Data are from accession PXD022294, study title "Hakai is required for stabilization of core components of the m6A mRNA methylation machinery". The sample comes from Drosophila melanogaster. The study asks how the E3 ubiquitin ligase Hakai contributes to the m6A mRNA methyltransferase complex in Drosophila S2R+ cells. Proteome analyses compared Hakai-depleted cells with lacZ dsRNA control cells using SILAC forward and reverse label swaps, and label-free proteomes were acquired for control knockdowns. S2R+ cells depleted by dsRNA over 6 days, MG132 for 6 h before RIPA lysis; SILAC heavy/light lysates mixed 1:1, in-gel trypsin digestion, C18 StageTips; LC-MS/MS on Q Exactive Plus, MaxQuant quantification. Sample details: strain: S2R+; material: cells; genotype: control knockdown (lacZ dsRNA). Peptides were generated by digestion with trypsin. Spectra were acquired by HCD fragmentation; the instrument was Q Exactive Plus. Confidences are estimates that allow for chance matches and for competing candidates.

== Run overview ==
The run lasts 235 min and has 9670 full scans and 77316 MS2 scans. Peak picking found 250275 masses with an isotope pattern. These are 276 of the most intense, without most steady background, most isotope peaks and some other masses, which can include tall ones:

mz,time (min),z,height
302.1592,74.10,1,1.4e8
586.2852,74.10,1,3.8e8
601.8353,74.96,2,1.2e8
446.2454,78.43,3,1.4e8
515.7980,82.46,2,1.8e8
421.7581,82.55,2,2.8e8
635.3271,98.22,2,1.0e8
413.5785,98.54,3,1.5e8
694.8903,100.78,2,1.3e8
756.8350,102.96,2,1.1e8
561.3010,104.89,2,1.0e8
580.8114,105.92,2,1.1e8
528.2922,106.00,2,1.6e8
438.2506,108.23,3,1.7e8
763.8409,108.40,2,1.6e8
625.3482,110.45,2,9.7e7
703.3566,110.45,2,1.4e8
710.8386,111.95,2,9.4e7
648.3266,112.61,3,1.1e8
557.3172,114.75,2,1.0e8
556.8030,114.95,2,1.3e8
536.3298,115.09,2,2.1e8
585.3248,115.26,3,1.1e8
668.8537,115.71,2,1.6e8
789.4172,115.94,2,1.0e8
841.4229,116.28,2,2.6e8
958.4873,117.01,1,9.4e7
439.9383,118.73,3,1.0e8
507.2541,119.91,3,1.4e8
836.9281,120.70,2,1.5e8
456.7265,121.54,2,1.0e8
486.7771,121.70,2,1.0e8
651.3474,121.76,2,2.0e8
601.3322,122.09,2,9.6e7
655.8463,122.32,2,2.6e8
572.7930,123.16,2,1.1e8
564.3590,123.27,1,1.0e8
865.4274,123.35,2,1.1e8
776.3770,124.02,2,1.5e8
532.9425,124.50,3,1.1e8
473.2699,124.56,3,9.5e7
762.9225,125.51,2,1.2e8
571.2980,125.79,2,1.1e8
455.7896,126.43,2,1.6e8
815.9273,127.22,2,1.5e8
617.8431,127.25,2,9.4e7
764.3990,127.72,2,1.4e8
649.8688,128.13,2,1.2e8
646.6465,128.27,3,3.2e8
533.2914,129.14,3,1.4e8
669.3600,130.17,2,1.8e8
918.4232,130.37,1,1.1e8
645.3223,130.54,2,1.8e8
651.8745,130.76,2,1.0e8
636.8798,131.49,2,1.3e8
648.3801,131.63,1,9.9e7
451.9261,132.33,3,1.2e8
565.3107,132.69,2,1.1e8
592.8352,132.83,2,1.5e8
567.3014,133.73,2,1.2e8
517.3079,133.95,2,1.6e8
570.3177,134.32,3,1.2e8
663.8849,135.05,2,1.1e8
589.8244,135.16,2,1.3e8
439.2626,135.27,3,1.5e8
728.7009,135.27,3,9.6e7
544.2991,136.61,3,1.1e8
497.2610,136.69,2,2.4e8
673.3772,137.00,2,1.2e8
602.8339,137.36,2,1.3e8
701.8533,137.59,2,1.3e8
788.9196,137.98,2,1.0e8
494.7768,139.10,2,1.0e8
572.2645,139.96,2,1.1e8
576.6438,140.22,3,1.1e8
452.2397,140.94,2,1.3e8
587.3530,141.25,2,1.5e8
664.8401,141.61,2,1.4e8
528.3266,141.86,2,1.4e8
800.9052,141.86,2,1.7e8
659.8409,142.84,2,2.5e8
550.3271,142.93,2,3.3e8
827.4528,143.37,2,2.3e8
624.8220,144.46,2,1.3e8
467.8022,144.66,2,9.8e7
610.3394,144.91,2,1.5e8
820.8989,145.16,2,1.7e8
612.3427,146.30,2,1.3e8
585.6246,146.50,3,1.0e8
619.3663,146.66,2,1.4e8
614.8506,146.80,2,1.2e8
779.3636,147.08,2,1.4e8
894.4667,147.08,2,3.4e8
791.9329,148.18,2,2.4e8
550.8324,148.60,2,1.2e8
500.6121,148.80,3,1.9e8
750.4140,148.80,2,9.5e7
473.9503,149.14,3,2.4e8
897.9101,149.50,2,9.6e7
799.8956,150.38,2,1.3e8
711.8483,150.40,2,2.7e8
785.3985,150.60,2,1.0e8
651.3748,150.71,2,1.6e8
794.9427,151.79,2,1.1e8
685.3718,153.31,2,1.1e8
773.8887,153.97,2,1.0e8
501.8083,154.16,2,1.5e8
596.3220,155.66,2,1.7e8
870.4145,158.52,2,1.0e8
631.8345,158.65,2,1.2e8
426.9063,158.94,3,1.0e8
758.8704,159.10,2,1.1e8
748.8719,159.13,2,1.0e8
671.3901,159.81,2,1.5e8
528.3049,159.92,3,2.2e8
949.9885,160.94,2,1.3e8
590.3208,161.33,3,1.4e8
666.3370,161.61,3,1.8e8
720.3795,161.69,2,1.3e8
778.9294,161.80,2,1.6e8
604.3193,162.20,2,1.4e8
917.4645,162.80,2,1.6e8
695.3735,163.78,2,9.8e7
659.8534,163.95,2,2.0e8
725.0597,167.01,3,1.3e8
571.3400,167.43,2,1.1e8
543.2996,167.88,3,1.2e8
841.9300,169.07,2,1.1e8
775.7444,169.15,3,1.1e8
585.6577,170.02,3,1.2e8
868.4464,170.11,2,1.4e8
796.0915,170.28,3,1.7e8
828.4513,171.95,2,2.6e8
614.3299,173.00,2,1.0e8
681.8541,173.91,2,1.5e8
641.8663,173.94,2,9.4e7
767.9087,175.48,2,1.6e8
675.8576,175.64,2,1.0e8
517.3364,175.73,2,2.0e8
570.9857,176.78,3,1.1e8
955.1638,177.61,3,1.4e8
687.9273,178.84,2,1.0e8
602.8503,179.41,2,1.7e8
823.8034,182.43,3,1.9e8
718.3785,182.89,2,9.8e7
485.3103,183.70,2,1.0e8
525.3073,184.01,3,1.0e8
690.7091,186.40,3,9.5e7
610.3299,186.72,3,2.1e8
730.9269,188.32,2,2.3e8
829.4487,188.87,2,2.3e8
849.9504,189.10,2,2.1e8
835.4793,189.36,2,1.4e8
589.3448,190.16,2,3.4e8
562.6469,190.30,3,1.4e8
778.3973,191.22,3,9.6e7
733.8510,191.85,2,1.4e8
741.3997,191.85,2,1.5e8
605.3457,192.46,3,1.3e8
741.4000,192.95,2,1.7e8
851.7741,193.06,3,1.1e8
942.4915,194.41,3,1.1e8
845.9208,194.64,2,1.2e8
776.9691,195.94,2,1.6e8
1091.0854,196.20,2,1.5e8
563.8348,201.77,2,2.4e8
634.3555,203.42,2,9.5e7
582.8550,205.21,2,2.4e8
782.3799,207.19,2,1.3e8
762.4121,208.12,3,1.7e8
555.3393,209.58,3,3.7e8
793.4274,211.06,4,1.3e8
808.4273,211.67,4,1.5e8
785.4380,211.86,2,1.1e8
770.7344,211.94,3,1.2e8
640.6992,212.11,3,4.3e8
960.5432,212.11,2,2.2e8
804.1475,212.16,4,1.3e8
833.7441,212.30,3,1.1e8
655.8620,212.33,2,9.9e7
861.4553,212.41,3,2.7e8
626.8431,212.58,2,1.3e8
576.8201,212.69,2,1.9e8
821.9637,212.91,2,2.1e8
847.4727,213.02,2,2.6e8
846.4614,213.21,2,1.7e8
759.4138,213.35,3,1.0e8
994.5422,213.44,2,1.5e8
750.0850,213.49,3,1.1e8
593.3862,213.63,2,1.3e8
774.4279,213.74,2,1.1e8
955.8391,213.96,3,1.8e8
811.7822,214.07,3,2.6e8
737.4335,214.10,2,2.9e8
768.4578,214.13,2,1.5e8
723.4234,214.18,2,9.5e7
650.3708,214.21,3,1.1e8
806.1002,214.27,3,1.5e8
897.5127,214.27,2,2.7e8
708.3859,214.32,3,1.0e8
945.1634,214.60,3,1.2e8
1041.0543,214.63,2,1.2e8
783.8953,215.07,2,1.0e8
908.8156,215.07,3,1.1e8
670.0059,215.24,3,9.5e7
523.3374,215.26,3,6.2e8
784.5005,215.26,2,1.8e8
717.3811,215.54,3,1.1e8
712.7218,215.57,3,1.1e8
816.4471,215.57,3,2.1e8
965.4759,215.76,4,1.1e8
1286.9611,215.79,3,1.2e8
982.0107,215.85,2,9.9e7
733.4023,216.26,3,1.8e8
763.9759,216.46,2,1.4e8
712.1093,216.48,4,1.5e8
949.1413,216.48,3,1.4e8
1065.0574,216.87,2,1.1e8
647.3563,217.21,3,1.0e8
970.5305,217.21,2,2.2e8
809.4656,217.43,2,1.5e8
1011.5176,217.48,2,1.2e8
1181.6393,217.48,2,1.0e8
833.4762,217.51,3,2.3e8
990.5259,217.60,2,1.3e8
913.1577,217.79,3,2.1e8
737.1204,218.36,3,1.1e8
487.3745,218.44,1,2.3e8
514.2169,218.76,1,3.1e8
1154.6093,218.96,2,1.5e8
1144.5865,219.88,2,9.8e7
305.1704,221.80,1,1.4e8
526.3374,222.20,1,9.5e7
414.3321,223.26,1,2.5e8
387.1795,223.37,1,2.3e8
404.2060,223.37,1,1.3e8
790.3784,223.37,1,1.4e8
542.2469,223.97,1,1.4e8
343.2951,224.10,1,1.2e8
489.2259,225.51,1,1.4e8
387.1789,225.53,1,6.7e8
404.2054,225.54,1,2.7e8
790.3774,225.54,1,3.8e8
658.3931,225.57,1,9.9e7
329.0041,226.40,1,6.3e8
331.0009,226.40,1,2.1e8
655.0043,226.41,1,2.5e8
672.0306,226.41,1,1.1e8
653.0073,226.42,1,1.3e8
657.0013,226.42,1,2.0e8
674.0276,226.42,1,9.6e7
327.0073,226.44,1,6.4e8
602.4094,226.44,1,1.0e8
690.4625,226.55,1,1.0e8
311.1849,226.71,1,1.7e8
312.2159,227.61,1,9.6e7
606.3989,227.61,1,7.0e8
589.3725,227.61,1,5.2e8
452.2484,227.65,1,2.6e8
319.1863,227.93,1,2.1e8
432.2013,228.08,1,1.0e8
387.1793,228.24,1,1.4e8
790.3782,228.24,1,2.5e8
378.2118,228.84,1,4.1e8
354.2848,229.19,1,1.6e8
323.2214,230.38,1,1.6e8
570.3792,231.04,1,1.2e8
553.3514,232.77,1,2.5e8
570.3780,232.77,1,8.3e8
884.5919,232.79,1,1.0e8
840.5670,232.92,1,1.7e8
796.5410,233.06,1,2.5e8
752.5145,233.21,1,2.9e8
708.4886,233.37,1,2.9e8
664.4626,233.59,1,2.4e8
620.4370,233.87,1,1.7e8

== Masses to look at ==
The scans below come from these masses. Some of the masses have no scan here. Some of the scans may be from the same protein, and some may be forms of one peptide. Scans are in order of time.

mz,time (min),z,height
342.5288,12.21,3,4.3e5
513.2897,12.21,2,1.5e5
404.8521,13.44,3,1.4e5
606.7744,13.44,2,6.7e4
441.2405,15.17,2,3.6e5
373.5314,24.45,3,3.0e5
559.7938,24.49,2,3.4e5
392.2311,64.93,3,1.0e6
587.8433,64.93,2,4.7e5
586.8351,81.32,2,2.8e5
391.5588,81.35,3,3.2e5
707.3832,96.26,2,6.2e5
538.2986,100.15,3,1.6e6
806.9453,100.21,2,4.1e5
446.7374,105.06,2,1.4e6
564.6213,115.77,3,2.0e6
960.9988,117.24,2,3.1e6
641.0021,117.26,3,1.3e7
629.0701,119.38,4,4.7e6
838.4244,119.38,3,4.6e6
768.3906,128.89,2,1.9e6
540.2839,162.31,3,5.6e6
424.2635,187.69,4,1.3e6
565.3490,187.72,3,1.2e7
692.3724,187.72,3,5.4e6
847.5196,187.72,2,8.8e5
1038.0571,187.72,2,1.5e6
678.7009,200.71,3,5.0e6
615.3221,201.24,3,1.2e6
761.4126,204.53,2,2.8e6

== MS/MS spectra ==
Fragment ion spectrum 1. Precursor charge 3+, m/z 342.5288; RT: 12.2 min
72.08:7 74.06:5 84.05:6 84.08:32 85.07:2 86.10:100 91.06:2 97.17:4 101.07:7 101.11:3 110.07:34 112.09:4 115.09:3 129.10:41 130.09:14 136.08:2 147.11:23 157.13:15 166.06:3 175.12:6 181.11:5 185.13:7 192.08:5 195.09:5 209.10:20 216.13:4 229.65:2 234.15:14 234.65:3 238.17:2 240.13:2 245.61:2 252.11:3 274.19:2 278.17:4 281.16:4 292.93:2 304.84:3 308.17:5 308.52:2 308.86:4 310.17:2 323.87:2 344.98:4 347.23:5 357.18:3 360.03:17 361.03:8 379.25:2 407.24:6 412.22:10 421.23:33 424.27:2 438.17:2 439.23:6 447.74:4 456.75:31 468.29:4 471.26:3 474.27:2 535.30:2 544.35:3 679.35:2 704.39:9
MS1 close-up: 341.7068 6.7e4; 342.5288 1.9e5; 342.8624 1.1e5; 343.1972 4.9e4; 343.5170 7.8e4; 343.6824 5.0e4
Top candidate: LAHNDKISK
Conf.: 0.99
Source protein: Shar pei/DRhoGEF2 (RhoGEF2, O44381)
Annotation: 74.06 -> y1++; 84.08 -> Imm-K-NH3; 86.10 -> Imm-L/I; 101.11 -> Imm-K; 110.07 -> Imm-H; 129.10 -> y1-H2O; 130.09 -> y1-NH3; 147.11 -> y1; 157.13 -> a2; 181.11 -> internal-AH-CO; 185.13 -> b2; 209.10 -> internal-AH; 216.13 -> y2-H2O; 229.65 -> y4-NH3++; 234.15 -> y2; 238.17 -> y4++; 252.11 -> internal-HN; 281.16 -> y7+++; 304.84 -> y8+++; 347.23 -> y3; 412.22 -> y7-H2O++; 421.23 -> y7++; 438.17 -> internal-AHND; 447.74 -> y8-H2O++; 456.75 -> y8++; 471.26 -> internal-NDKI; 679.35 -> b6; 704.39 -> y6

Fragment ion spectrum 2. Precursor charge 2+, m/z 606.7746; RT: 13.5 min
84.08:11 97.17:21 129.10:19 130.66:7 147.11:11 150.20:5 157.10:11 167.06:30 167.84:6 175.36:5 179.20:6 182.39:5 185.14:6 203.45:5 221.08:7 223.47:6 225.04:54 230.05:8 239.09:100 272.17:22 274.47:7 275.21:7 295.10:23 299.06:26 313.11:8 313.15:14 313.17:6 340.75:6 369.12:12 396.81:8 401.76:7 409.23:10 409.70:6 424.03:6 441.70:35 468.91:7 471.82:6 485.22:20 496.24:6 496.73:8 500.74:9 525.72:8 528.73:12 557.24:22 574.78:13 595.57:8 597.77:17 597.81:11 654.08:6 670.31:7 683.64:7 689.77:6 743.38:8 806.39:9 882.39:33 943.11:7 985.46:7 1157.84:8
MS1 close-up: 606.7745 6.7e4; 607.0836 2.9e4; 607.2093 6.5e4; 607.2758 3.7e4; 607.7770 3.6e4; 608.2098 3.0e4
Top candidate: VGSSPDNM(+15.99)HPR
Conf.: 0.95
Source protein: Shar pei/DRhoGEF2 (RhoGEF2, O44381)
Annotation: 129.10 -> a2; 157.10 -> b2; 272.17 -> y2; 313.15 -> b4-H2O; 409.23 -> y3; 409.70 -> y7-CH4SO++; 441.70 -> y7++; 485.22 -> y8++; 496.73 -> y9-CH4SO++; 528.73 -> y9++; 557.24 -> y10++; 574.78 -> precursor-CH4SO++; 597.77 -> precursor-H2O++; 670.31 -> y5; 882.39 -> y7

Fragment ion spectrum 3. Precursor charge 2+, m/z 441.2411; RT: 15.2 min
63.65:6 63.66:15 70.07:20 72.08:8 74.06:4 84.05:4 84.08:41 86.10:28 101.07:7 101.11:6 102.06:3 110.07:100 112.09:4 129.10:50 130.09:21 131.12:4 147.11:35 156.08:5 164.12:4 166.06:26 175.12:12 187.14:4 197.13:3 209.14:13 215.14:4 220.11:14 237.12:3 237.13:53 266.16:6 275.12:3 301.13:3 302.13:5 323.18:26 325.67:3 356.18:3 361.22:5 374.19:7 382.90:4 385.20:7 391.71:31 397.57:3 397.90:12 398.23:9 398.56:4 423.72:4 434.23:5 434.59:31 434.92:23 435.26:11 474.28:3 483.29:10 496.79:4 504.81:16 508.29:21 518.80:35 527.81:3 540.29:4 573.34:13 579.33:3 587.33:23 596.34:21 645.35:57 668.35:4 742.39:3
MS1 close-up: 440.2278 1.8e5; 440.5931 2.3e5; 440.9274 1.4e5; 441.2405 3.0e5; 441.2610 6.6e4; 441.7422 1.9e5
Top candidate: VHHFVSR
Conf.: 0.99
Source protein: Shar pei/DRhoGEF2 (RhoGEF2, O44381)
Annotation: 72.08 -> Imm-V; 110.07 -> Imm-H; 112.09 -> Imm-R-NH3; 175.12 -> y1; 209.14 -> a2; 237.13 -> b2; 323.18 -> y5++; 356.18 -> b3-H2O; 361.22 -> y3; 374.19 -> b3; 391.71 -> y6++; 508.29 -> y4; 645.35 -> y5

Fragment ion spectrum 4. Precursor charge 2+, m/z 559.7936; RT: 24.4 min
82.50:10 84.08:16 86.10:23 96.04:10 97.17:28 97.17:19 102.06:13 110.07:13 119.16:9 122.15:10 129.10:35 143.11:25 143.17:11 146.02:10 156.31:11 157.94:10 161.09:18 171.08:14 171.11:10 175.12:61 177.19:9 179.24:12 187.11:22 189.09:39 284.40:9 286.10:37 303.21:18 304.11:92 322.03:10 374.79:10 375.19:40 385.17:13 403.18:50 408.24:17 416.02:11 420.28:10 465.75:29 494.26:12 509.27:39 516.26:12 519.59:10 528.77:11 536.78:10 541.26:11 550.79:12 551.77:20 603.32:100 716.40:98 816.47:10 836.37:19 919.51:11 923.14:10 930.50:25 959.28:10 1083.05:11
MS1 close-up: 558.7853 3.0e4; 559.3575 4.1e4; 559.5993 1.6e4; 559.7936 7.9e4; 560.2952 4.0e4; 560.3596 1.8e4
Top candidate: TSDVIGNEKR
Conf.: 0.99
Source protein: Shar pei/DRhoGEF2 (RhoGEF2, O44381)
Annotation: 84.08 -> Imm-K-NH3; 86.10 -> Imm-L/I; 102.06 -> Imm-E; 161.09 -> a2; 171.08 -> b2-H2O; 171.11 -> internal-IG; 175.12 -> y1; 189.09 -> b2; 286.10 -> b3-H2O; 303.21 -> y2; 304.11 -> b3; 375.19 -> a4; 385.17 -> b4-H2O; 403.18 -> b4; 408.24 -> y7++; 465.75 -> y8++; 509.27 -> y9++; 516.26 -> b5; 550.79 -> precursor-H2O++; 603.32 -> y5; 716.40 -> y6; 930.50 -> y8

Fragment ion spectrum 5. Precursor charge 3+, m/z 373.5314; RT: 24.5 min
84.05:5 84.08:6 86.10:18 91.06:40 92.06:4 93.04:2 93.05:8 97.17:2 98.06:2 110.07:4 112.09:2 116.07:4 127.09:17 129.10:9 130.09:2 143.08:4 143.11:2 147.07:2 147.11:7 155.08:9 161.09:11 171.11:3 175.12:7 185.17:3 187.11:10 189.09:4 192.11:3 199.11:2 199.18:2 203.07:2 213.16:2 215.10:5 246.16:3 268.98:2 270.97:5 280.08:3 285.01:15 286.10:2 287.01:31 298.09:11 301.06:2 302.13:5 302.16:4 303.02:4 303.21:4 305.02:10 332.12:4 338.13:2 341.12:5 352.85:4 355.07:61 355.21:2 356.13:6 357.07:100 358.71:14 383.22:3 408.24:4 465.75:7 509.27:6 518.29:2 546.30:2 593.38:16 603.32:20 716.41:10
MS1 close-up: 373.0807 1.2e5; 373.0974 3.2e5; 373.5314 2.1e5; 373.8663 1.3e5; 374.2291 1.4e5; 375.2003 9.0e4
The same neutral mass as scan 4, at another charge and at about the same time. Recurring here: scan 4's b2, y1, y2, y5, y6, y7++, y8++ and y9++.
Top candidate: TSDVIGNEKR
Conf.: 0.99
Source protein: Shar pei/DRhoGEF2 (RhoGEF2, O44381)
Annotation: 84.05 -> Imm-E-H2O; 84.08 -> Imm-K-NH3; 86.10 -> Imm-L/I; 112.09 -> Imm-R-NH3; 161.09 -> a2; 175.12 -> y1; 189.09 -> b2; 286.10 -> b3-H2O; 302.13 -> internal-SDV; 302.16 -> y5++; 303.21 -> y2; 358.71 -> y6++; 408.24 -> y7++; 465.75 -> y8++; 509.27 -> y9++; 546.30 -> y4; 603.32 -> y5; 716.41 -> y6

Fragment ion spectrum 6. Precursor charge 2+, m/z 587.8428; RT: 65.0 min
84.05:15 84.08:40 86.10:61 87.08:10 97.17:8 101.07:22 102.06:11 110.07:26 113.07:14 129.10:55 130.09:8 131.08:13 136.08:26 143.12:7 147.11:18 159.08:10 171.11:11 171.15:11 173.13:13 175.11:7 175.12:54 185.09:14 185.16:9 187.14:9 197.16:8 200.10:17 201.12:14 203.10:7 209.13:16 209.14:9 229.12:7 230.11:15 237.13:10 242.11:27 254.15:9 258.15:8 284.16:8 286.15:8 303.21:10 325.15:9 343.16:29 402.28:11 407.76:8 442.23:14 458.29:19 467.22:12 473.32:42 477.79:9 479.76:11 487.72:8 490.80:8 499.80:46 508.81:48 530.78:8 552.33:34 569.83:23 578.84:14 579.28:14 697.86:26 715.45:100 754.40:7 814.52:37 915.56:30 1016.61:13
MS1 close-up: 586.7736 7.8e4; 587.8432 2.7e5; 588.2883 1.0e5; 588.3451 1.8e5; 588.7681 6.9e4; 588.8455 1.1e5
Top candidate: ASTTVELAVKR
Conf.: 0.99
Source protein: Shar pei/DRhoGEF2 (RhoGEF2, O44381)
Annotation: 84.05 -> Imm-E-H2O; 84.08 -> Imm-K-NH3; 86.10 -> Imm-L/I; 102.06 -> Imm-E; 131.08 -> a2; 143.12 -> internal-AV-CO; 159.08 -> b2; 171.11 -> internal-AV; 173.13 -> internal-TV-CO; 175.11 -> internal-TT-CO; 175.12 -> y1; 185.09 -> internal-TT-H2O; 201.12 -> internal-TV; 203.10 -> internal-TT; 229.12 -> internal-VE; 242.11 -> b3-H2O; 303.21 -> y2; 343.16 -> b4-H2O; 402.28 -> y3; 407.76 -> y7++; 442.23 -> b5-H2O; 458.29 -> y8++; 473.32 -> y4; 499.80 -> y9-H2O++; 508.81 -> y9++; 552.33 -> y10++; 578.84 -> precursor-H2O++; 715.45 -> y6; 814.52 -> y7; 915.56 -> y8; 1016.61 -> y9

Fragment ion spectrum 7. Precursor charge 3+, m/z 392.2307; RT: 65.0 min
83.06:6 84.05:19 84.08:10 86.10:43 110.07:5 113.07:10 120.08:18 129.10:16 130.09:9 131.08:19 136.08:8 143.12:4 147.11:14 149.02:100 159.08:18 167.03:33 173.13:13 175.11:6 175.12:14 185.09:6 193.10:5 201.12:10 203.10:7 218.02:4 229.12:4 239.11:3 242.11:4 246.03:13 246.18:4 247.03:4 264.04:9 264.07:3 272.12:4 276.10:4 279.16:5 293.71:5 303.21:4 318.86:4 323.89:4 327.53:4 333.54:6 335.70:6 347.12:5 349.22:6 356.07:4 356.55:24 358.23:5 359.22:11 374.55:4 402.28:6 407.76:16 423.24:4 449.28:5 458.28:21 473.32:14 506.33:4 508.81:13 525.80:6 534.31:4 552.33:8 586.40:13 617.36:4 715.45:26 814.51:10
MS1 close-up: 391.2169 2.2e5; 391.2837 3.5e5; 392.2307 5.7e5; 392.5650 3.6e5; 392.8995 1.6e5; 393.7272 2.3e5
The same neutral mass as scan 6, at another charge and at about the same time. Shared peaks include that scan's y3, y4, y6, y7, y7++, y8++, y9++ and y10++.
Top candidate: ASTTVELAVKR
Conf.: 0.99
Source protein: Shar pei/DRhoGEF2 (RhoGEF2, O44381)
Annotation: 84.05 -> Imm-E-H2O; 84.08 -> Imm-K-NH3; 86.10 -> Imm-L/I; 131.08 -> a2; 159.08 -> b2; 175.12 -> y1; 242.11 -> b3-H2O; 293.71 -> y5++; 303.21 -> y2; 349.22 -> y6-H2O++; 358.23 -> y6++; 402.28 -> y3; 407.76 -> y7++; 449.28 -> y8-H2O++; 458.28 -> y8++; 473.32 -> y4; 508.81 -> y9++; 552.33 -> y10++; 586.40 -> y5; 715.45 -> y6; 814.51 -> y7

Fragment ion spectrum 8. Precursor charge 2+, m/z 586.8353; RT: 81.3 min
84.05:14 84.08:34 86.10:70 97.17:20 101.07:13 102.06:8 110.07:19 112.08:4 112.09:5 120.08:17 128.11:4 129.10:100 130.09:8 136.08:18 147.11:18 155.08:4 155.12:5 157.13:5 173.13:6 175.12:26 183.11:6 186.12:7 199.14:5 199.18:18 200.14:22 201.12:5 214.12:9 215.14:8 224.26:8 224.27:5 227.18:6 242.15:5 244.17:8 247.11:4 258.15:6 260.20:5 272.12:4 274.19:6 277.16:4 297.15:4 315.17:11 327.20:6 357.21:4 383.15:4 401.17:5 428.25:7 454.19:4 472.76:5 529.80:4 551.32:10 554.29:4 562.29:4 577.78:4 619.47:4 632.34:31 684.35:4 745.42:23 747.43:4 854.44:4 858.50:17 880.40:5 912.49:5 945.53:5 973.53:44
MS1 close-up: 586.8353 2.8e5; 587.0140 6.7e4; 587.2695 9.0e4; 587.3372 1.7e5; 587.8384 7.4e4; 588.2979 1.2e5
Top candidate: AKDLISEQLR
Conf.: 0.99
Source protein: Shar pei/DRhoGEF2 (RhoGEF2, O44381)
Annotation: 84.05 -> Imm-E-H2O; 84.08 -> Imm-K-NH3; 86.10 -> Imm-L/I; 101.07 -> Imm-Q; 102.06 -> Imm-E; 112.09 -> Imm-R-NH3; 175.12 -> y1; 183.11 -> b2-NH3; 200.14 -> b2; 297.15 -> b3-H2O; 315.17 -> b3; 357.21 -> internal-KDL; 428.25 -> b4; 551.32 -> y9++; 632.34 -> y5; 745.42 -> y6; 858.50 -> y7; 973.53 -> y8

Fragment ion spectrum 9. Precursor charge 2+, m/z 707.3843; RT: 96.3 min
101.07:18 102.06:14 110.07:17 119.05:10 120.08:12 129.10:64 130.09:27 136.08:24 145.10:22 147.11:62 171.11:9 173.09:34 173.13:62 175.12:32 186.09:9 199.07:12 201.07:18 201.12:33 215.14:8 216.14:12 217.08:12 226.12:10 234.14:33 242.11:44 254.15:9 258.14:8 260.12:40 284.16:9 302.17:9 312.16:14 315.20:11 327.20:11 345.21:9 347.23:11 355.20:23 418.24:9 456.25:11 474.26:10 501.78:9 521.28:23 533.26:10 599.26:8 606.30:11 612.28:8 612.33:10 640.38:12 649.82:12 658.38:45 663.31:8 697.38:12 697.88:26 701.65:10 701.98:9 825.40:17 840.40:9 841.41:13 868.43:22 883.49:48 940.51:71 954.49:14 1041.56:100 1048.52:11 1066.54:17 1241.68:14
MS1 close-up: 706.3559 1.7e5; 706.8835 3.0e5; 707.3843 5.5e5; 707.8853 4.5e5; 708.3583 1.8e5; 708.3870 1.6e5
Top candidate: TASITGPQPVDSIK
Conf.: 0.98
Source protein: Shar pei/DRhoGEF2 (RhoGEF2, O44381)
Annotation: 101.07 -> Imm-Q; 129.10 -> y1-H2O; 130.09 -> y1-NH3; 145.10 -> a2; 147.11 -> y1; 173.09 -> b2; 173.13 -> internal-SI-CO; 201.12 -> internal-SI; 215.14 -> internal-IT; 226.12 -> internal-PQ; 242.11 -> b3-H2O; 260.12 -> b3; 284.16 -> internal-SIT-H2O; 302.17 -> internal-SIT; 312.16 -> internal-PVD; 347.23 -> y3; 355.20 -> b4-H2O; 456.25 -> b5-H2O; 474.26 -> b5; 521.28 -> y10++; 612.33 -> y12-H2O++; 658.38 -> y6; 883.49 -> y8; 940.51 -> y9; 1041.56 -> y10; 1241.68 -> y12

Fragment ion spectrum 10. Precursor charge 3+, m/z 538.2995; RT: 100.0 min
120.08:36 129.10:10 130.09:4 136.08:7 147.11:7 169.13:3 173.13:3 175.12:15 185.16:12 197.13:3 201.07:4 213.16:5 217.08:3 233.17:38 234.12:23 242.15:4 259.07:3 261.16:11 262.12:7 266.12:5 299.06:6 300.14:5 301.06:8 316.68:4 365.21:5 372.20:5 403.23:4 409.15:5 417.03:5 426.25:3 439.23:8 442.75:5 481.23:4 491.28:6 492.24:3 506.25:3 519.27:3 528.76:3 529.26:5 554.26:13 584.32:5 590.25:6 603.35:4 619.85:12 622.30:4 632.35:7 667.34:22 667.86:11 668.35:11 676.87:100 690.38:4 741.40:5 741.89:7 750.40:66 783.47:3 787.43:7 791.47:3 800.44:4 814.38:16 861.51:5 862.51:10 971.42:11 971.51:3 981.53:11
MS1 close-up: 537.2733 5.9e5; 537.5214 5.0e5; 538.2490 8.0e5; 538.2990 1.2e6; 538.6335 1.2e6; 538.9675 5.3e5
Top candidate: IFNTRPPPSSIVER
Conf.: 0.99
Source protein: Shar pei/DRhoGEF2 (RhoGEF2, O44381)
Annotation: 120.08 -> Imm-F; 175.12 -> y1; 185.16 -> internal-IV-CO; 213.16 -> internal-IV; 233.17 -> a2; 261.16 -> b2; 316.68 -> b5++; 365.21 -> b6++; 372.20 -> internal-NTR; 403.23 -> y3; 442.75 -> y8++; 491.28 -> y9++; 519.27 -> internal-FNTR; 603.35 -> y5; 619.85 -> y11++; 632.35 -> b5; 667.86 -> y12-H2O++; 668.35 -> y12-NH3++; 676.87 -> y12++; 690.38 -> y6; 741.40 -> y13-H2O++; 741.89 -> y13-NH3++; 750.40 -> y13++; 787.43 -> y7; 981.53 -> y9
Likely also present: NFM(+15.99)IDTYR (2+), giving 262.12 -> b2; 409.15 -> b3; 439.23 -> y3; 554.26 -> y4; 667.34 -> y5; 814.38 -> y6

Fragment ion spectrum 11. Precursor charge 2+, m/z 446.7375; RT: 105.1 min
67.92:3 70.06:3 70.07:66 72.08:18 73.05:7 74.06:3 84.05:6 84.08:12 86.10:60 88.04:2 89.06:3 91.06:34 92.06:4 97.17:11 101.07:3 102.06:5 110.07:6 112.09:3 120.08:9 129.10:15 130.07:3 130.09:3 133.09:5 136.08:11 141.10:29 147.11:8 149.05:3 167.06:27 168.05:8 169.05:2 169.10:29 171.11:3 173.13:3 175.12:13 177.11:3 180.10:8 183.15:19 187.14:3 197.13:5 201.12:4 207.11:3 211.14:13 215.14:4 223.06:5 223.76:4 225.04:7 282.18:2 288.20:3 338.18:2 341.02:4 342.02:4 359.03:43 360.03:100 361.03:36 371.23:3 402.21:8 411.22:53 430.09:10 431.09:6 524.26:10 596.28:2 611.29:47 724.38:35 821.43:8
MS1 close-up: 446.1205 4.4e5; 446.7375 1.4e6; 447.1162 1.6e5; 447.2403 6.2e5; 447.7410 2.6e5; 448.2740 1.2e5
Top candidate: APLSWYR
Conf.: 0.99
Source protein: Shar pei/DRhoGEF2 (RhoGEF2, O44381)
Annotation: 70.07 -> Imm-P; 86.10 -> Imm-L/I; 112.09 -> Imm-R-NH3; 136.08 -> Imm-Y; 141.10 -> a2; 169.10 -> b2; 173.13 -> internal-LS-CO; 175.12 -> y1; 183.15 -> internal-PL-CO; 201.12 -> internal-LS; 211.14 -> internal-PL; 282.18 -> b3; 338.18 -> y2; 402.21 -> y6-H2O++; 411.22 -> y6++; 524.26 -> y3; 611.29 -> y4; 724.38 -> y5; 821.43 -> y6

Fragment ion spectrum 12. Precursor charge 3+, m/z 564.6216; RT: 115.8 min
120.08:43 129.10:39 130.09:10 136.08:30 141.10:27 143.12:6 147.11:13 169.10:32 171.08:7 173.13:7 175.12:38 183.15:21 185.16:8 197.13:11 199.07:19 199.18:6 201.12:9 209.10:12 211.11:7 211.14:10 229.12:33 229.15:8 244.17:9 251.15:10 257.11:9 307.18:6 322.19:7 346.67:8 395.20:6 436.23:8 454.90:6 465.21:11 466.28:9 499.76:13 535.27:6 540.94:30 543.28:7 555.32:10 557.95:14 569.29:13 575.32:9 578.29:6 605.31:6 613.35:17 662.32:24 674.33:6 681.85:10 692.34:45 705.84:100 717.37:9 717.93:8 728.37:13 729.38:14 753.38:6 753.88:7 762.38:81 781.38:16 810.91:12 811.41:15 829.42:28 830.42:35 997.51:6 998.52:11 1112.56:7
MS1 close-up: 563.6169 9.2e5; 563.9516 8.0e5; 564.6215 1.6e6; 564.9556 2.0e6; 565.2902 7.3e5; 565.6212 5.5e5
Against scan 11, this peptide measures about 799.38 Da heavier. Shared peaks include scan 11's b2 and y1. Shifted by that mass, divided by the ion's charge: that scan's y6++ to 810.91 (y13++ here).
Top candidate: APLSWYRQDESLAR
Conf.: 0.98
Source protein: Shar pei/DRhoGEF2 (RhoGEF2, O44381)
Annotation: 136.08 -> Imm-Y; 141.10 -> a2; 169.10 -> b2; 175.12 -> y1; 540.94 -> y13+++; 569.29 -> y9++; 575.32 -> y5; 662.32 -> y10++; 705.84 -> y11++; 753.38 -> y12-H2O++; 753.88 -> y12-H2O++ isotope; 762.38 -> y12++; 810.91 -> y13++; 811.41 -> y13++ isotope

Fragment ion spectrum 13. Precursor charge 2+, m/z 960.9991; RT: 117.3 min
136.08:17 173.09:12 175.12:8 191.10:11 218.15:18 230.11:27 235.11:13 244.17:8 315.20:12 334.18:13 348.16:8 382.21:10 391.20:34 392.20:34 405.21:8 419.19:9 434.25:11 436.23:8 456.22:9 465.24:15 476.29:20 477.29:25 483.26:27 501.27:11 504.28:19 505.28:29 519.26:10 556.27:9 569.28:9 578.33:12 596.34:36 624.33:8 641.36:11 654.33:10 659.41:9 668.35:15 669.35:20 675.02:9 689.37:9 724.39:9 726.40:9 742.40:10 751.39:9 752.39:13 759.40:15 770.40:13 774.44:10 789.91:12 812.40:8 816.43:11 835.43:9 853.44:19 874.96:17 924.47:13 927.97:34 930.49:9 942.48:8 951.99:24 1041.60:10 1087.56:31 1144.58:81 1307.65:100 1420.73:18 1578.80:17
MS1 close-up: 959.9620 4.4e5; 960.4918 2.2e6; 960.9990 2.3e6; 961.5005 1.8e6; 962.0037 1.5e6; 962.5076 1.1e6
Top candidate: TAGLGTIYGPTDDKLAEAK
Conf.: 0.99
Source protein: Shar pei/DRhoGEF2 (RhoGEF2, O44381)
Annotation: 136.08 -> Imm-Y; 173.09 -> b2; 218.15 -> y2; 230.11 -> b3; 334.18 -> internal-IYG; 382.21 -> b5-H2O; 419.19 -> internal-YGPT; 483.26 -> b6-H2O; 501.27 -> b6; 596.34 -> b7-H2O; 654.33 -> y12++; 659.41 -> y6; 752.39 -> b15++; 759.40 -> b8-H2O; 774.44 -> y7; 789.91 -> y15++; 816.43 -> b9-H2O; 874.96 -> y17++; 951.99 -> precursor-H2O++; 1087.56 -> y10; 1144.58 -> y11; 1307.65 -> y12; 1420.73 -> y13; 1578.80 -> y15

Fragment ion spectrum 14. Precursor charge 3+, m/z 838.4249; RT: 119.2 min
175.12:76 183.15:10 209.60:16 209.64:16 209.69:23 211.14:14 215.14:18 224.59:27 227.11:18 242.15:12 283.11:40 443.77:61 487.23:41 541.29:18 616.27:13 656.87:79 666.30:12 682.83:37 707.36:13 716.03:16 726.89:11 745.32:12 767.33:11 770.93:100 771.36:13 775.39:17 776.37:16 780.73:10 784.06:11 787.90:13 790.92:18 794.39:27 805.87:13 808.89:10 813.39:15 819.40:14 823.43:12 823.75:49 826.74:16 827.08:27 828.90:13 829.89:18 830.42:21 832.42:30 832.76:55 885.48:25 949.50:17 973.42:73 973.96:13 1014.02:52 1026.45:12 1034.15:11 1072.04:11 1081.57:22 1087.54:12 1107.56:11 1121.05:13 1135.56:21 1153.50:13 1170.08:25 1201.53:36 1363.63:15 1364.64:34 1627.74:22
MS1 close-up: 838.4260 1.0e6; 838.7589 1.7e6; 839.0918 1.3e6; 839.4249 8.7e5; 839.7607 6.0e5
Top candidate: SRQDEELDVELTPDRGQASIVR
Conf.: 0.90
Source protein: Shar pei/DRhoGEF2 (RhoGEF2, O44381)
Annotation: 175.12 -> y1; 215.14 -> internal-LT; 227.11 -> b2-NH3; 443.77 -> y8++; 487.23 -> b4; 541.29 -> y10-NH3++; 616.27 -> b5; 656.87 -> y12++; 745.32 -> b6; 770.93 -> y14++; 832.42 -> precursor-H2O+++; 832.76 -> precursor-NH3+++; 949.50 -> y17++; 973.42 -> b8; 1014.02 -> y18++; 1081.57 -> y10-NH3; 1135.56 -> y20++; 1170.08 -> b21++; 1201.53 -> b10; 1627.74 -> b14

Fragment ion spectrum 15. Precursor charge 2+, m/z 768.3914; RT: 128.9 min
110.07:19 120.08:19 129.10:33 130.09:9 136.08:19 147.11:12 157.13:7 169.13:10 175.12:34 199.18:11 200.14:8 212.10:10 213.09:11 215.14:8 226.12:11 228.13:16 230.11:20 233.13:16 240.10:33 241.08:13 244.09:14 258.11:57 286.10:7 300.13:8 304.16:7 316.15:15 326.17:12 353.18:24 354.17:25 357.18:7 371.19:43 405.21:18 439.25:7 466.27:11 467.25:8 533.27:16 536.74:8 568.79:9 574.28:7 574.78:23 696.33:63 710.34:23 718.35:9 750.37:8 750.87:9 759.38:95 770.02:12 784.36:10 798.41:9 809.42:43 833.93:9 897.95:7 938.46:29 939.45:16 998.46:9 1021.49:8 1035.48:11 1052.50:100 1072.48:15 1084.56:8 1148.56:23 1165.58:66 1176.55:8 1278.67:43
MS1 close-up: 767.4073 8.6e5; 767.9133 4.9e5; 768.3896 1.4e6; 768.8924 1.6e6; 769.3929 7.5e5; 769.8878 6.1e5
Top candidate: QEIINEIYQTER
Conf.: 0.99
Source protein: Shar pei/DRhoGEF2 (RhoGEF2, O44381)
Annotation: 136.08 -> Imm-Y; 175.12 -> y1; 200.14 -> internal-IN-CO; 228.13 -> internal-IN; 230.11 -> a2; 240.10 -> b2-H2O; 241.08 -> b2-NH3; 244.09 -> internal-NE; 258.11 -> b2; 304.16 -> y2; 353.18 -> b3-H2O; 354.17 -> b3-NH3; 357.18 -> internal-INE; 371.19 -> b3; 405.21 -> y3; 466.27 -> b4-H2O; 467.25 -> b4-NH3; 533.27 -> y4; 574.78 -> y9-NH3++; 696.33 -> y5; 710.34 -> b6-NH3; 759.38 -> precursor-H2O++; 809.42 -> y6; 938.46 -> y7; 1035.48 -> y8-NH3; 1052.50 -> y8; 1148.56 -> y9-NH3; 1165.58 -> y9; 1278.67 -> y10

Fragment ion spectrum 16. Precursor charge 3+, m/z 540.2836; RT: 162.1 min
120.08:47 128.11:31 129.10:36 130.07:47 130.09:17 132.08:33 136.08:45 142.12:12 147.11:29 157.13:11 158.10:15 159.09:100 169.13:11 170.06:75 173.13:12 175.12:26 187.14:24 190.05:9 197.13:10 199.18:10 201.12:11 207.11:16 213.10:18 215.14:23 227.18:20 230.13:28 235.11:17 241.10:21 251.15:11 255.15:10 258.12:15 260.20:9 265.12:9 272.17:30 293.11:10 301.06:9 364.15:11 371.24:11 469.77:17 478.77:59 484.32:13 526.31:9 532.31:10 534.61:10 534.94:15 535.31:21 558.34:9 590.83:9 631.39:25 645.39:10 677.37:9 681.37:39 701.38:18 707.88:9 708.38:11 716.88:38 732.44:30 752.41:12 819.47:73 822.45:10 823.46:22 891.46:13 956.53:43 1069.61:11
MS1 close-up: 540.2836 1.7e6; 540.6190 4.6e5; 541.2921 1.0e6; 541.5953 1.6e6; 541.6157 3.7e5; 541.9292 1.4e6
Top candidate: WAYEIHSTFLVPR
Conf.: 0.99
Source protein: Shar pei/DRhoGEF2 (RhoGEF2, O44381)
Annotation: 120.08 -> Imm-F; 136.08 -> Imm-Y; 159.09 -> Imm-W; 169.13 -> internal-VP-CO; 175.12 -> y1; 197.13 -> internal-VP; 207.11 -> internal-AY-CO; 230.13 -> a2; 235.11 -> internal-AY; 251.15 -> internal-IH; 255.15 -> y2-NH3; 258.12 -> b2; 265.12 -> internal-YE-CO; 272.17 -> y2; 293.11 -> internal-YE; 364.15 -> internal-AYE; 371.24 -> y3; 469.77 -> y8-H2O++; 478.77 -> y8++; 484.32 -> y4; 526.31 -> y9-H2O++; 534.61 -> precursor-NH3+++; 534.94 -> precursor-NH3+++ isotope; 535.31 -> y9++; 590.83 -> y10-H2O++; 631.39 -> y5; 681.37 -> y11++; 707.88 -> y12-H2O++; 708.38 -> y12-H2O++ isotope; 716.88 -> y12++; 732.44 -> y6; 819.47 -> y7; 956.53 -> y8; 1069.61 -> y9

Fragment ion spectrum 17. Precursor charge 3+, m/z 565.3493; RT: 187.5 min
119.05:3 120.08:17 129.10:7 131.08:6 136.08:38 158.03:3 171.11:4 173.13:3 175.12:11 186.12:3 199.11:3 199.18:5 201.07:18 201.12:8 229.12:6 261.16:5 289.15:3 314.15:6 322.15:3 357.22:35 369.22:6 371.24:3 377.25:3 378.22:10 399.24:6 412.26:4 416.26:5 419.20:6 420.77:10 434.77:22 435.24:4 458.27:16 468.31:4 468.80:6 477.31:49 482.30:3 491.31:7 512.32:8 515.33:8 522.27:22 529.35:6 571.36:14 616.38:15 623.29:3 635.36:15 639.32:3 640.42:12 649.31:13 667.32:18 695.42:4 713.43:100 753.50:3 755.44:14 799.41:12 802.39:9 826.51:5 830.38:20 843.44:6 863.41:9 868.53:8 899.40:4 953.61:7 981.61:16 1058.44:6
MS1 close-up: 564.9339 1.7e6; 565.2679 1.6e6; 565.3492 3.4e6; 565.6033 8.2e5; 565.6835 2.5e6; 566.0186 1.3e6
Top candidate: RLELKDLLPTVLQR
Conf.: 0.99
Source protein: Shar pei/DRhoGEF2 (RhoGEF2, O44381)
Annotation: 171.11 -> internal-PT-CO; 173.13 -> internal-TV-CO; 175.12 -> y1; 199.11 -> internal-PT; 201.12 -> internal-TV; 229.12 -> internal-DL; 357.22 -> y6++; 369.22 -> b6-H2O++; 371.24 -> a3; 378.22 -> b6++; 399.24 -> b3; 416.26 -> y3; 434.77 -> b7++; 482.30 -> b8-H2O++; 491.31 -> b8++; 512.32 -> b4; 515.33 -> y4; 616.38 -> y5; 640.42 -> b5; 695.42 -> y6-H2O; 713.43 -> y6; 755.44 -> b6; 826.51 -> y7; 868.53 -> b7; 953.61 -> a8; 981.61 -> b8
Likely also present: RDFFTYC(+125.05)LSLM(+15.99)R (3+), giving 322.15 -> y2; 419.20 -> b3; 435.24 -> y3; 522.27 -> y4; 635.36 -> y5; 667.32 -> b5; 830.38 -> b6; 863.41 -> y6; 1058.44 -> b7

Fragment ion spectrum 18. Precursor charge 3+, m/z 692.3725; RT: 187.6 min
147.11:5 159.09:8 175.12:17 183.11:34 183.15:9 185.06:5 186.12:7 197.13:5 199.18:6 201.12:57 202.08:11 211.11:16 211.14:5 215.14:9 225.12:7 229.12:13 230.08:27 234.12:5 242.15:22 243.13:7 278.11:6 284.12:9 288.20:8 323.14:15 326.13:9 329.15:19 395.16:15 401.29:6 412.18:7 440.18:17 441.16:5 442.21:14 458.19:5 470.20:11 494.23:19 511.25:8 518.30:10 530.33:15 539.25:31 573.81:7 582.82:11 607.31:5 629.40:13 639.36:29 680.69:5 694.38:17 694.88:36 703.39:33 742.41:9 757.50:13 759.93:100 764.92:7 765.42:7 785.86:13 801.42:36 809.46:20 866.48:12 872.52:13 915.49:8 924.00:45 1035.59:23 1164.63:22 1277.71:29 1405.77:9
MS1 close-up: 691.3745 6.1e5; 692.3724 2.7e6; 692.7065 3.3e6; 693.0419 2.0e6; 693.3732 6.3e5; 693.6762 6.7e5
Top candidate: EVDNVLQLEYDKVEILR
Conf.: 0.99
Source protein: Shar pei/DRhoGEF2 (RhoGEF2, O44381)
Annotation: 175.12 -> y1; 201.12 -> a2; 202.08 -> internal-DN-CO; 211.11 -> b2-H2O; 215.14 -> internal-LE-CO; 225.12 -> internal-LE-H2O; 229.12 -> b2; 230.08 -> internal-DN; 242.15 -> internal-LQ; 243.13 -> internal-LE; 288.20 -> y2; 326.13 -> b3-H2O; 329.15 -> internal-VDN; 401.29 -> y3; 440.18 -> b4-H2O; 441.16 -> b4-NH3; 458.19 -> b4; 518.30 -> y8++; 530.33 -> y4; 539.25 -> b5-H2O; 573.81 -> y9-H2O++; 582.82 -> y9++; 629.40 -> y5; 639.36 -> y10++; 694.38 -> y11-H2O++; 694.88 -> y11-NH3++; 703.39 -> y11++; 757.50 -> y6; 759.93 -> y12++; 809.46 -> y13++; 866.48 -> y14++; 872.52 -> y7; 915.49 -> y15-NH3++; 924.00 -> y15++; 1035.59 -> y8; 1164.63 -> y9; 1277.71 -> y10; 1405.77 -> y11

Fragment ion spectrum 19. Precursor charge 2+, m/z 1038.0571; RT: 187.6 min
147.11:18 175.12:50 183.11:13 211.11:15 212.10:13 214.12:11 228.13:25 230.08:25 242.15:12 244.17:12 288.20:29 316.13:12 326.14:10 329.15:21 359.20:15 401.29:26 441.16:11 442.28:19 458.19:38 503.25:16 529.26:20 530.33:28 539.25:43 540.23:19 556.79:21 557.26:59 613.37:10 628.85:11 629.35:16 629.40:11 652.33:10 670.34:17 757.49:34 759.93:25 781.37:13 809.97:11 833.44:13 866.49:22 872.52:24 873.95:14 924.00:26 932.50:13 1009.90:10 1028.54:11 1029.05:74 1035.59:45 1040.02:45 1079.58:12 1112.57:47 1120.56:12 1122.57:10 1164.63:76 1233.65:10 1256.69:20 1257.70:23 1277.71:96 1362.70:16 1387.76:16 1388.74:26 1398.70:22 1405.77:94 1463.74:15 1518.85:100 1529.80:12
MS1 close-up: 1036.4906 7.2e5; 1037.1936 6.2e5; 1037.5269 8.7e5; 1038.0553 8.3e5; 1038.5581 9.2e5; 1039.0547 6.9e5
Same neutral mass as scan 18, at another charge and at about the same time. The peaks in common include that scan's y7, y8, y9, y10, y11, y12++, y14++ and y15++.
Top candidate: EVDNVLQLEYDKVEILR
Conf.: 0.99
Source protein: Shar pei/DRhoGEF2 (RhoGEF2, O44381)
Annotation: 175.12 -> y1; 211.11 -> b2-H2O; 214.12 -> internal-NV; 230.08 -> internal-DN; 242.15 -> internal-LQ; 288.20 -> y2; 326.14 -> b3-H2O; 329.15 -> internal-VDN; 401.29 -> y3; 441.16 -> b4-NH3; 458.19 -> b4; 529.26 -> a5; 530.33 -> y4; 539.25 -> b5-H2O; 540.23 -> b5-NH3; 557.26 -> b5; 629.40 -> y5; 652.33 -> b6-H2O; 670.34 -> b6; 757.49 -> y6; 759.93 -> y12++; 781.37 -> b7-NH3; 866.49 -> y14++; 872.52 -> y7; 924.00 -> y15++; 1029.05 -> precursor-H2O++; 1035.59 -> y8; 1164.63 -> y9; 1277.71 -> y10; 1387.76 -> y11-H2O; 1388.74 -> y11-NH3; 1405.77 -> y11; 1518.85 -> y12

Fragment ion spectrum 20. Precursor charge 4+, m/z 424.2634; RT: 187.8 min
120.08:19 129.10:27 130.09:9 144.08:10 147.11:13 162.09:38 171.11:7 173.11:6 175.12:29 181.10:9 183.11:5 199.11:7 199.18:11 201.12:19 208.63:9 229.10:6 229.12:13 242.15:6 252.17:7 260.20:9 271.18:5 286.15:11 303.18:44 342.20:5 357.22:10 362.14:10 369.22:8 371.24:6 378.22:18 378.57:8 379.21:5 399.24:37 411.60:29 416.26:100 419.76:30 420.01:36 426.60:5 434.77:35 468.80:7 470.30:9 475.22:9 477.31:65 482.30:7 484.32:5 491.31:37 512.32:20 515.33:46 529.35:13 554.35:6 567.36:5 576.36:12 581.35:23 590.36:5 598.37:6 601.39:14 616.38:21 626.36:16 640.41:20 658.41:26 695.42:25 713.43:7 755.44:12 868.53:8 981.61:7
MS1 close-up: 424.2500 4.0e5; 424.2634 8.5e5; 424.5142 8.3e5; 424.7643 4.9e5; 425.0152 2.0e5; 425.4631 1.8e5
The same neutral mass as scan 17, in a different charge state and at about the same time. The peaks in common include that scan's b8, b8++, y1, y3, y4, y5, y6 and y6++.
Top candidate: RLELKDLLPTVLQR
Conf.: 0.99
Source protein: Shar pei/DRhoGEF2 (RhoGEF2, O44381)
Annotation: 171.11 -> internal-PT-CO; 175.12 -> y1; 181.10 -> internal-PT-H2O; 183.11 -> internal-TV-H2O; 199.11 -> internal-PT; 201.12 -> internal-TV; 208.63 -> y3++; 229.12 -> internal-DL; 242.15 -> internal-LQ; 286.15 -> y2-NH3; 303.18 -> y2; 342.20 -> internal-DLL; 357.22 -> y6++; 369.22 -> b6-H2O++; 371.24 -> a3; 378.22 -> b6++; 399.24 -> b3; 416.26 -> y3; 419.76 -> precursor-H2O++++; 420.01 -> precursor-NH3++++; 434.77 -> b7++; 470.30 -> internal-LKDL; 482.30 -> b8-H2O++; 484.32 -> a4; 491.31 -> b8++; 512.32 -> b4; 515.33 -> y4; 581.35 -> b10-H2O++; 590.36 -> b10++; 598.37 -> y5-H2O; 616.38 -> y5; 640.41 -> b5; 695.42 -> y6-H2O; 713.43 -> y6; 755.44 -> b6; 868.53 -> b7; 981.61 -> b8

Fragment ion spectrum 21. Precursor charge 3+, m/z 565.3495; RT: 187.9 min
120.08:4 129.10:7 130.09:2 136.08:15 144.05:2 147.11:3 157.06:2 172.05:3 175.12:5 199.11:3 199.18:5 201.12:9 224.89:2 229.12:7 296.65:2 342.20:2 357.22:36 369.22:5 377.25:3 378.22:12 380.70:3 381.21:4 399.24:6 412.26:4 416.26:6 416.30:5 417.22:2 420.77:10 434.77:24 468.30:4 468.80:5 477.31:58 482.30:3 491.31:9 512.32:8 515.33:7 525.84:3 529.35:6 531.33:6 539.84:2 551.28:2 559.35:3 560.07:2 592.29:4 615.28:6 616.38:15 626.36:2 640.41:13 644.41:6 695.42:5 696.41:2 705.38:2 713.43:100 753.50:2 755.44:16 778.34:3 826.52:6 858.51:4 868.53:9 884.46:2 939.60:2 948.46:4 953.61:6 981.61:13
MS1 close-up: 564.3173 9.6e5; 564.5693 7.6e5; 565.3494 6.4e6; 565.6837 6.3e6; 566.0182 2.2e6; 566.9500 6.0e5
The same precursor as scan 17 and at about the same time. Shared peaks include scan 17's b8++, y1, y3, y4, y5, y6, y6++ and y7.
Top candidate: RLELKDLLPTVLQR
Conf.: 0.99
Source protein: Shar pei/DRhoGEF2 (RhoGEF2, O44381)
Annotation: 175.12 -> y1; 199.11 -> internal-PT; 201.12 -> internal-TV; 229.12 -> internal-DL; 342.20 -> internal-DLL; 357.22 -> y6++; 369.22 -> b6-H2O++; 378.22 -> b6++; 399.24 -> b3; 416.26 -> y3; 434.77 -> b7++; 482.30 -> b8-H2O++; 491.31 -> b8++; 512.32 -> b4; 515.33 -> y4; 531.33 -> b9-NH3++; 539.84 -> b9++; 559.35 -> precursor-H2O+++; 616.38 -> y5; 640.41 -> b5; 695.42 -> y6-H2O; 696.41 -> y6-NH3; 713.43 -> y6; 755.44 -> b6; 826.52 -> y7; 868.53 -> b7; 939.60 -> y8; 953.61 -> a8; 981.61 -> b8

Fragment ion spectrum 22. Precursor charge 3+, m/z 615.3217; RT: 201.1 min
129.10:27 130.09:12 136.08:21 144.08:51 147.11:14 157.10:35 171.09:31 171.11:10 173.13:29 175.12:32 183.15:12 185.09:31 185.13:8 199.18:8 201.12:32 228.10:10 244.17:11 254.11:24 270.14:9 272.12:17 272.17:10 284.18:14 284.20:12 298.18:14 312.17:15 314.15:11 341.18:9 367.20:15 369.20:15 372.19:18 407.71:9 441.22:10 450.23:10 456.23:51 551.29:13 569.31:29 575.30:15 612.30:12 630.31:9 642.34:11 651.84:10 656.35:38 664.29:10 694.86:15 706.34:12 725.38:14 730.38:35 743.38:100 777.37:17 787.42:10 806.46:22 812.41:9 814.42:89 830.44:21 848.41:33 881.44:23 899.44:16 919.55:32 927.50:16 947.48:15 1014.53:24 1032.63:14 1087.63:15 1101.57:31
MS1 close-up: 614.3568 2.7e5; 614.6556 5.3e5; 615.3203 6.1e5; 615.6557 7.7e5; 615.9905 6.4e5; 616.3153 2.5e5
Top candidate: SPSLASSLSSLASSLSGHR
Conf.: 0.99
Source protein: Shar pei/DRhoGEF2 (RhoGEF2, O44381)
Annotation: 157.10 -> a2; 173.13 -> internal-SL-CO; 175.12 -> y1; 185.09 -> b2; 185.13 -> internal-LA; 201.12 -> internal-SL; 254.11 -> b3-H2O; 272.12 -> b3; 298.18 -> internal-PSL; 367.20 -> b4-H2O; 369.20 -> y3; 372.19 -> y7++; 407.71 -> y8++; 456.23 -> y4; 551.29 -> y11++; 569.31 -> y5; 612.30 -> b7-H2O; 630.31 -> b7; 642.34 -> y13-H2O++; 656.35 -> y6; 694.86 -> y14++; 725.38 -> b8-H2O; 730.38 -> y15++; 812.41 -> b9-H2O; 814.42 -> y8; 899.44 -> b10-H2O; 927.50 -> y9; 1014.53 -> y10

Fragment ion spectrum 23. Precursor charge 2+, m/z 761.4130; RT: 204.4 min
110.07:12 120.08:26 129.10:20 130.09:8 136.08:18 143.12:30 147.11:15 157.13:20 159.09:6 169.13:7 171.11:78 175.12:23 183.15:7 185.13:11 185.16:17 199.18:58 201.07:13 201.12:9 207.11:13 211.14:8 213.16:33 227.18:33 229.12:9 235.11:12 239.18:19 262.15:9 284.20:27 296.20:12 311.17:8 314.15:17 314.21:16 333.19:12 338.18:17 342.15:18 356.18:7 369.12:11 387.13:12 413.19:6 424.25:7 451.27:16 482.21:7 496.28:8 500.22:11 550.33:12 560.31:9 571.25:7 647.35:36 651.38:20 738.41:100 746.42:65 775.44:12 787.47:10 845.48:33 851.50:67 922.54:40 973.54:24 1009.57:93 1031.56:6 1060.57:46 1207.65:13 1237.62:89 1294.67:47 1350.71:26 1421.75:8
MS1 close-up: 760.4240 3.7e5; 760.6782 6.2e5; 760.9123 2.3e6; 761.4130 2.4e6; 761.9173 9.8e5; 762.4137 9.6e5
Top candidate: VALC(+125.05)SALSTVIYR isolated at M+1
Conf.: 0.99
Source protein: Shar pei/DRhoGEF2 (RhoGEF2, O44381)
Annotation: 136.08 -> Imm-Y; 143.12 -> a2; 157.13 -> internal-AL-CO; 171.11 -> b2; 175.12 -> y1; 185.13 -> internal-AL; 185.16 -> internal-VI-CO; 201.12 -> internal-LS; 213.16 -> internal-VI; 284.20 -> b3; 296.20 -> internal-TVI-H2O; 314.15 -> internal-LC(+125.05)-CO; 314.21 -> internal-TVI; 338.18 -> y2; 342.15 -> internal-LC(+125.05); 369.12 -> internal-C(+125.05)SA-H2O; 387.13 -> internal-C(+125.05)SA; 413.19 -> internal-ALC(+125.05); 451.27 -> y3; 496.28 -> y9-H2O++; 500.22 -> internal-ALC(+125.05)S; 550.33 -> y4; 651.38 -> y5; 738.41 -> y6; 851.50 -> y7; 922.54 -> y8; 1009.57 -> y9; 1237.62 -> y10; 1350.71 -> y11; 1421.75 -> y12

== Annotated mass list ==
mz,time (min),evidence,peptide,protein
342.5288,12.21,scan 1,LAHNDKISK,RhoGEF2
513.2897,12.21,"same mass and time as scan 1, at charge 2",LAHNDKISK,RhoGEF2
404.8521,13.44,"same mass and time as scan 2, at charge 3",VGSSPDNM(+15.99)HPR,RhoGEF2
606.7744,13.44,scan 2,VGSSPDNM(+15.99)HPR,RhoGEF2
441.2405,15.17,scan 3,VHHFVSR,RhoGEF2
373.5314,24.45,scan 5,TSDVIGNEKR,RhoGEF2
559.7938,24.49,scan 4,TSDVIGNEKR,RhoGEF2
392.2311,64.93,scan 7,ASTTVELAVKR,RhoGEF2
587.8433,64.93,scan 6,ASTTVELAVKR,RhoGEF2
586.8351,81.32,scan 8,AKDLISEQLR,RhoGEF2
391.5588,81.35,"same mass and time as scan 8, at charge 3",AKDLISEQLR,RhoGEF2
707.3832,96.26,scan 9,TASITGPQPVDSIK,RhoGEF2
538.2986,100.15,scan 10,IFNTRPPPSSIVER,RhoGEF2
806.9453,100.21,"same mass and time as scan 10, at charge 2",IFNTRPPPSSIVER,RhoGEF2
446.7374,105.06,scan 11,APLSWYR,RhoGEF2
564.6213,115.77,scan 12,APLSWYRQDESLAR,RhoGEF2
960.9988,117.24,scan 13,TAGLGTIYGPTDDKLAEAK,RhoGEF2
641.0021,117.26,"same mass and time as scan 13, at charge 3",TAGLGTIYGPTDDKLAEAK,RhoGEF2
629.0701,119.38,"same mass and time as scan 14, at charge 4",SRQDEELDVELTPDRGQASIVR,RhoGEF2
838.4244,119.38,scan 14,SRQDEELDVELTPDRGQASIVR,RhoGEF2
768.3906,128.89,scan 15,QEIINEIYQTER,RhoGEF2
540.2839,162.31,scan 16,WAYEIHSTFLVPR,RhoGEF2
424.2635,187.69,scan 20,RLELKDLLPTVLQR,RhoGEF2
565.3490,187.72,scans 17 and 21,RLELKDLLPTVLQR,RhoGEF2
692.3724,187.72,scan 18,EVDNVLQLEYDKVEILR,RhoGEF2
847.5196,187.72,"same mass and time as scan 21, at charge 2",RLELKDLLPTVLQR,RhoGEF2
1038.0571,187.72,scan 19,EVDNVLQLEYDKVEILR,RhoGEF2
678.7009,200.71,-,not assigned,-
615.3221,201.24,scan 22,SPSLASSLSSLASSLSGHR,RhoGEF2
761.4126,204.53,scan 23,VALC(+125.05)SALSTVIYR isolated at M+1,RhoGEF2

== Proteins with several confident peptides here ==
- Scans 1, 2, 3, 4, 5, 6, 7, 8, 9, 10, 11, 12, 13, 14, 15, 16, 17, 18, 19, 20, 21, 22 and 23: 18 peptides of Shar pei/DRhoGEF2 (RhoGEF2, O44381). These scans cover residues 112-130, 324-334, 360-373, 798-808, 976-1019, 1029-1038, 1045-1063, 1098-1131, 1210-1218, 1227-1258, 1540-1551 and 1674-1687 of its 2559 residues.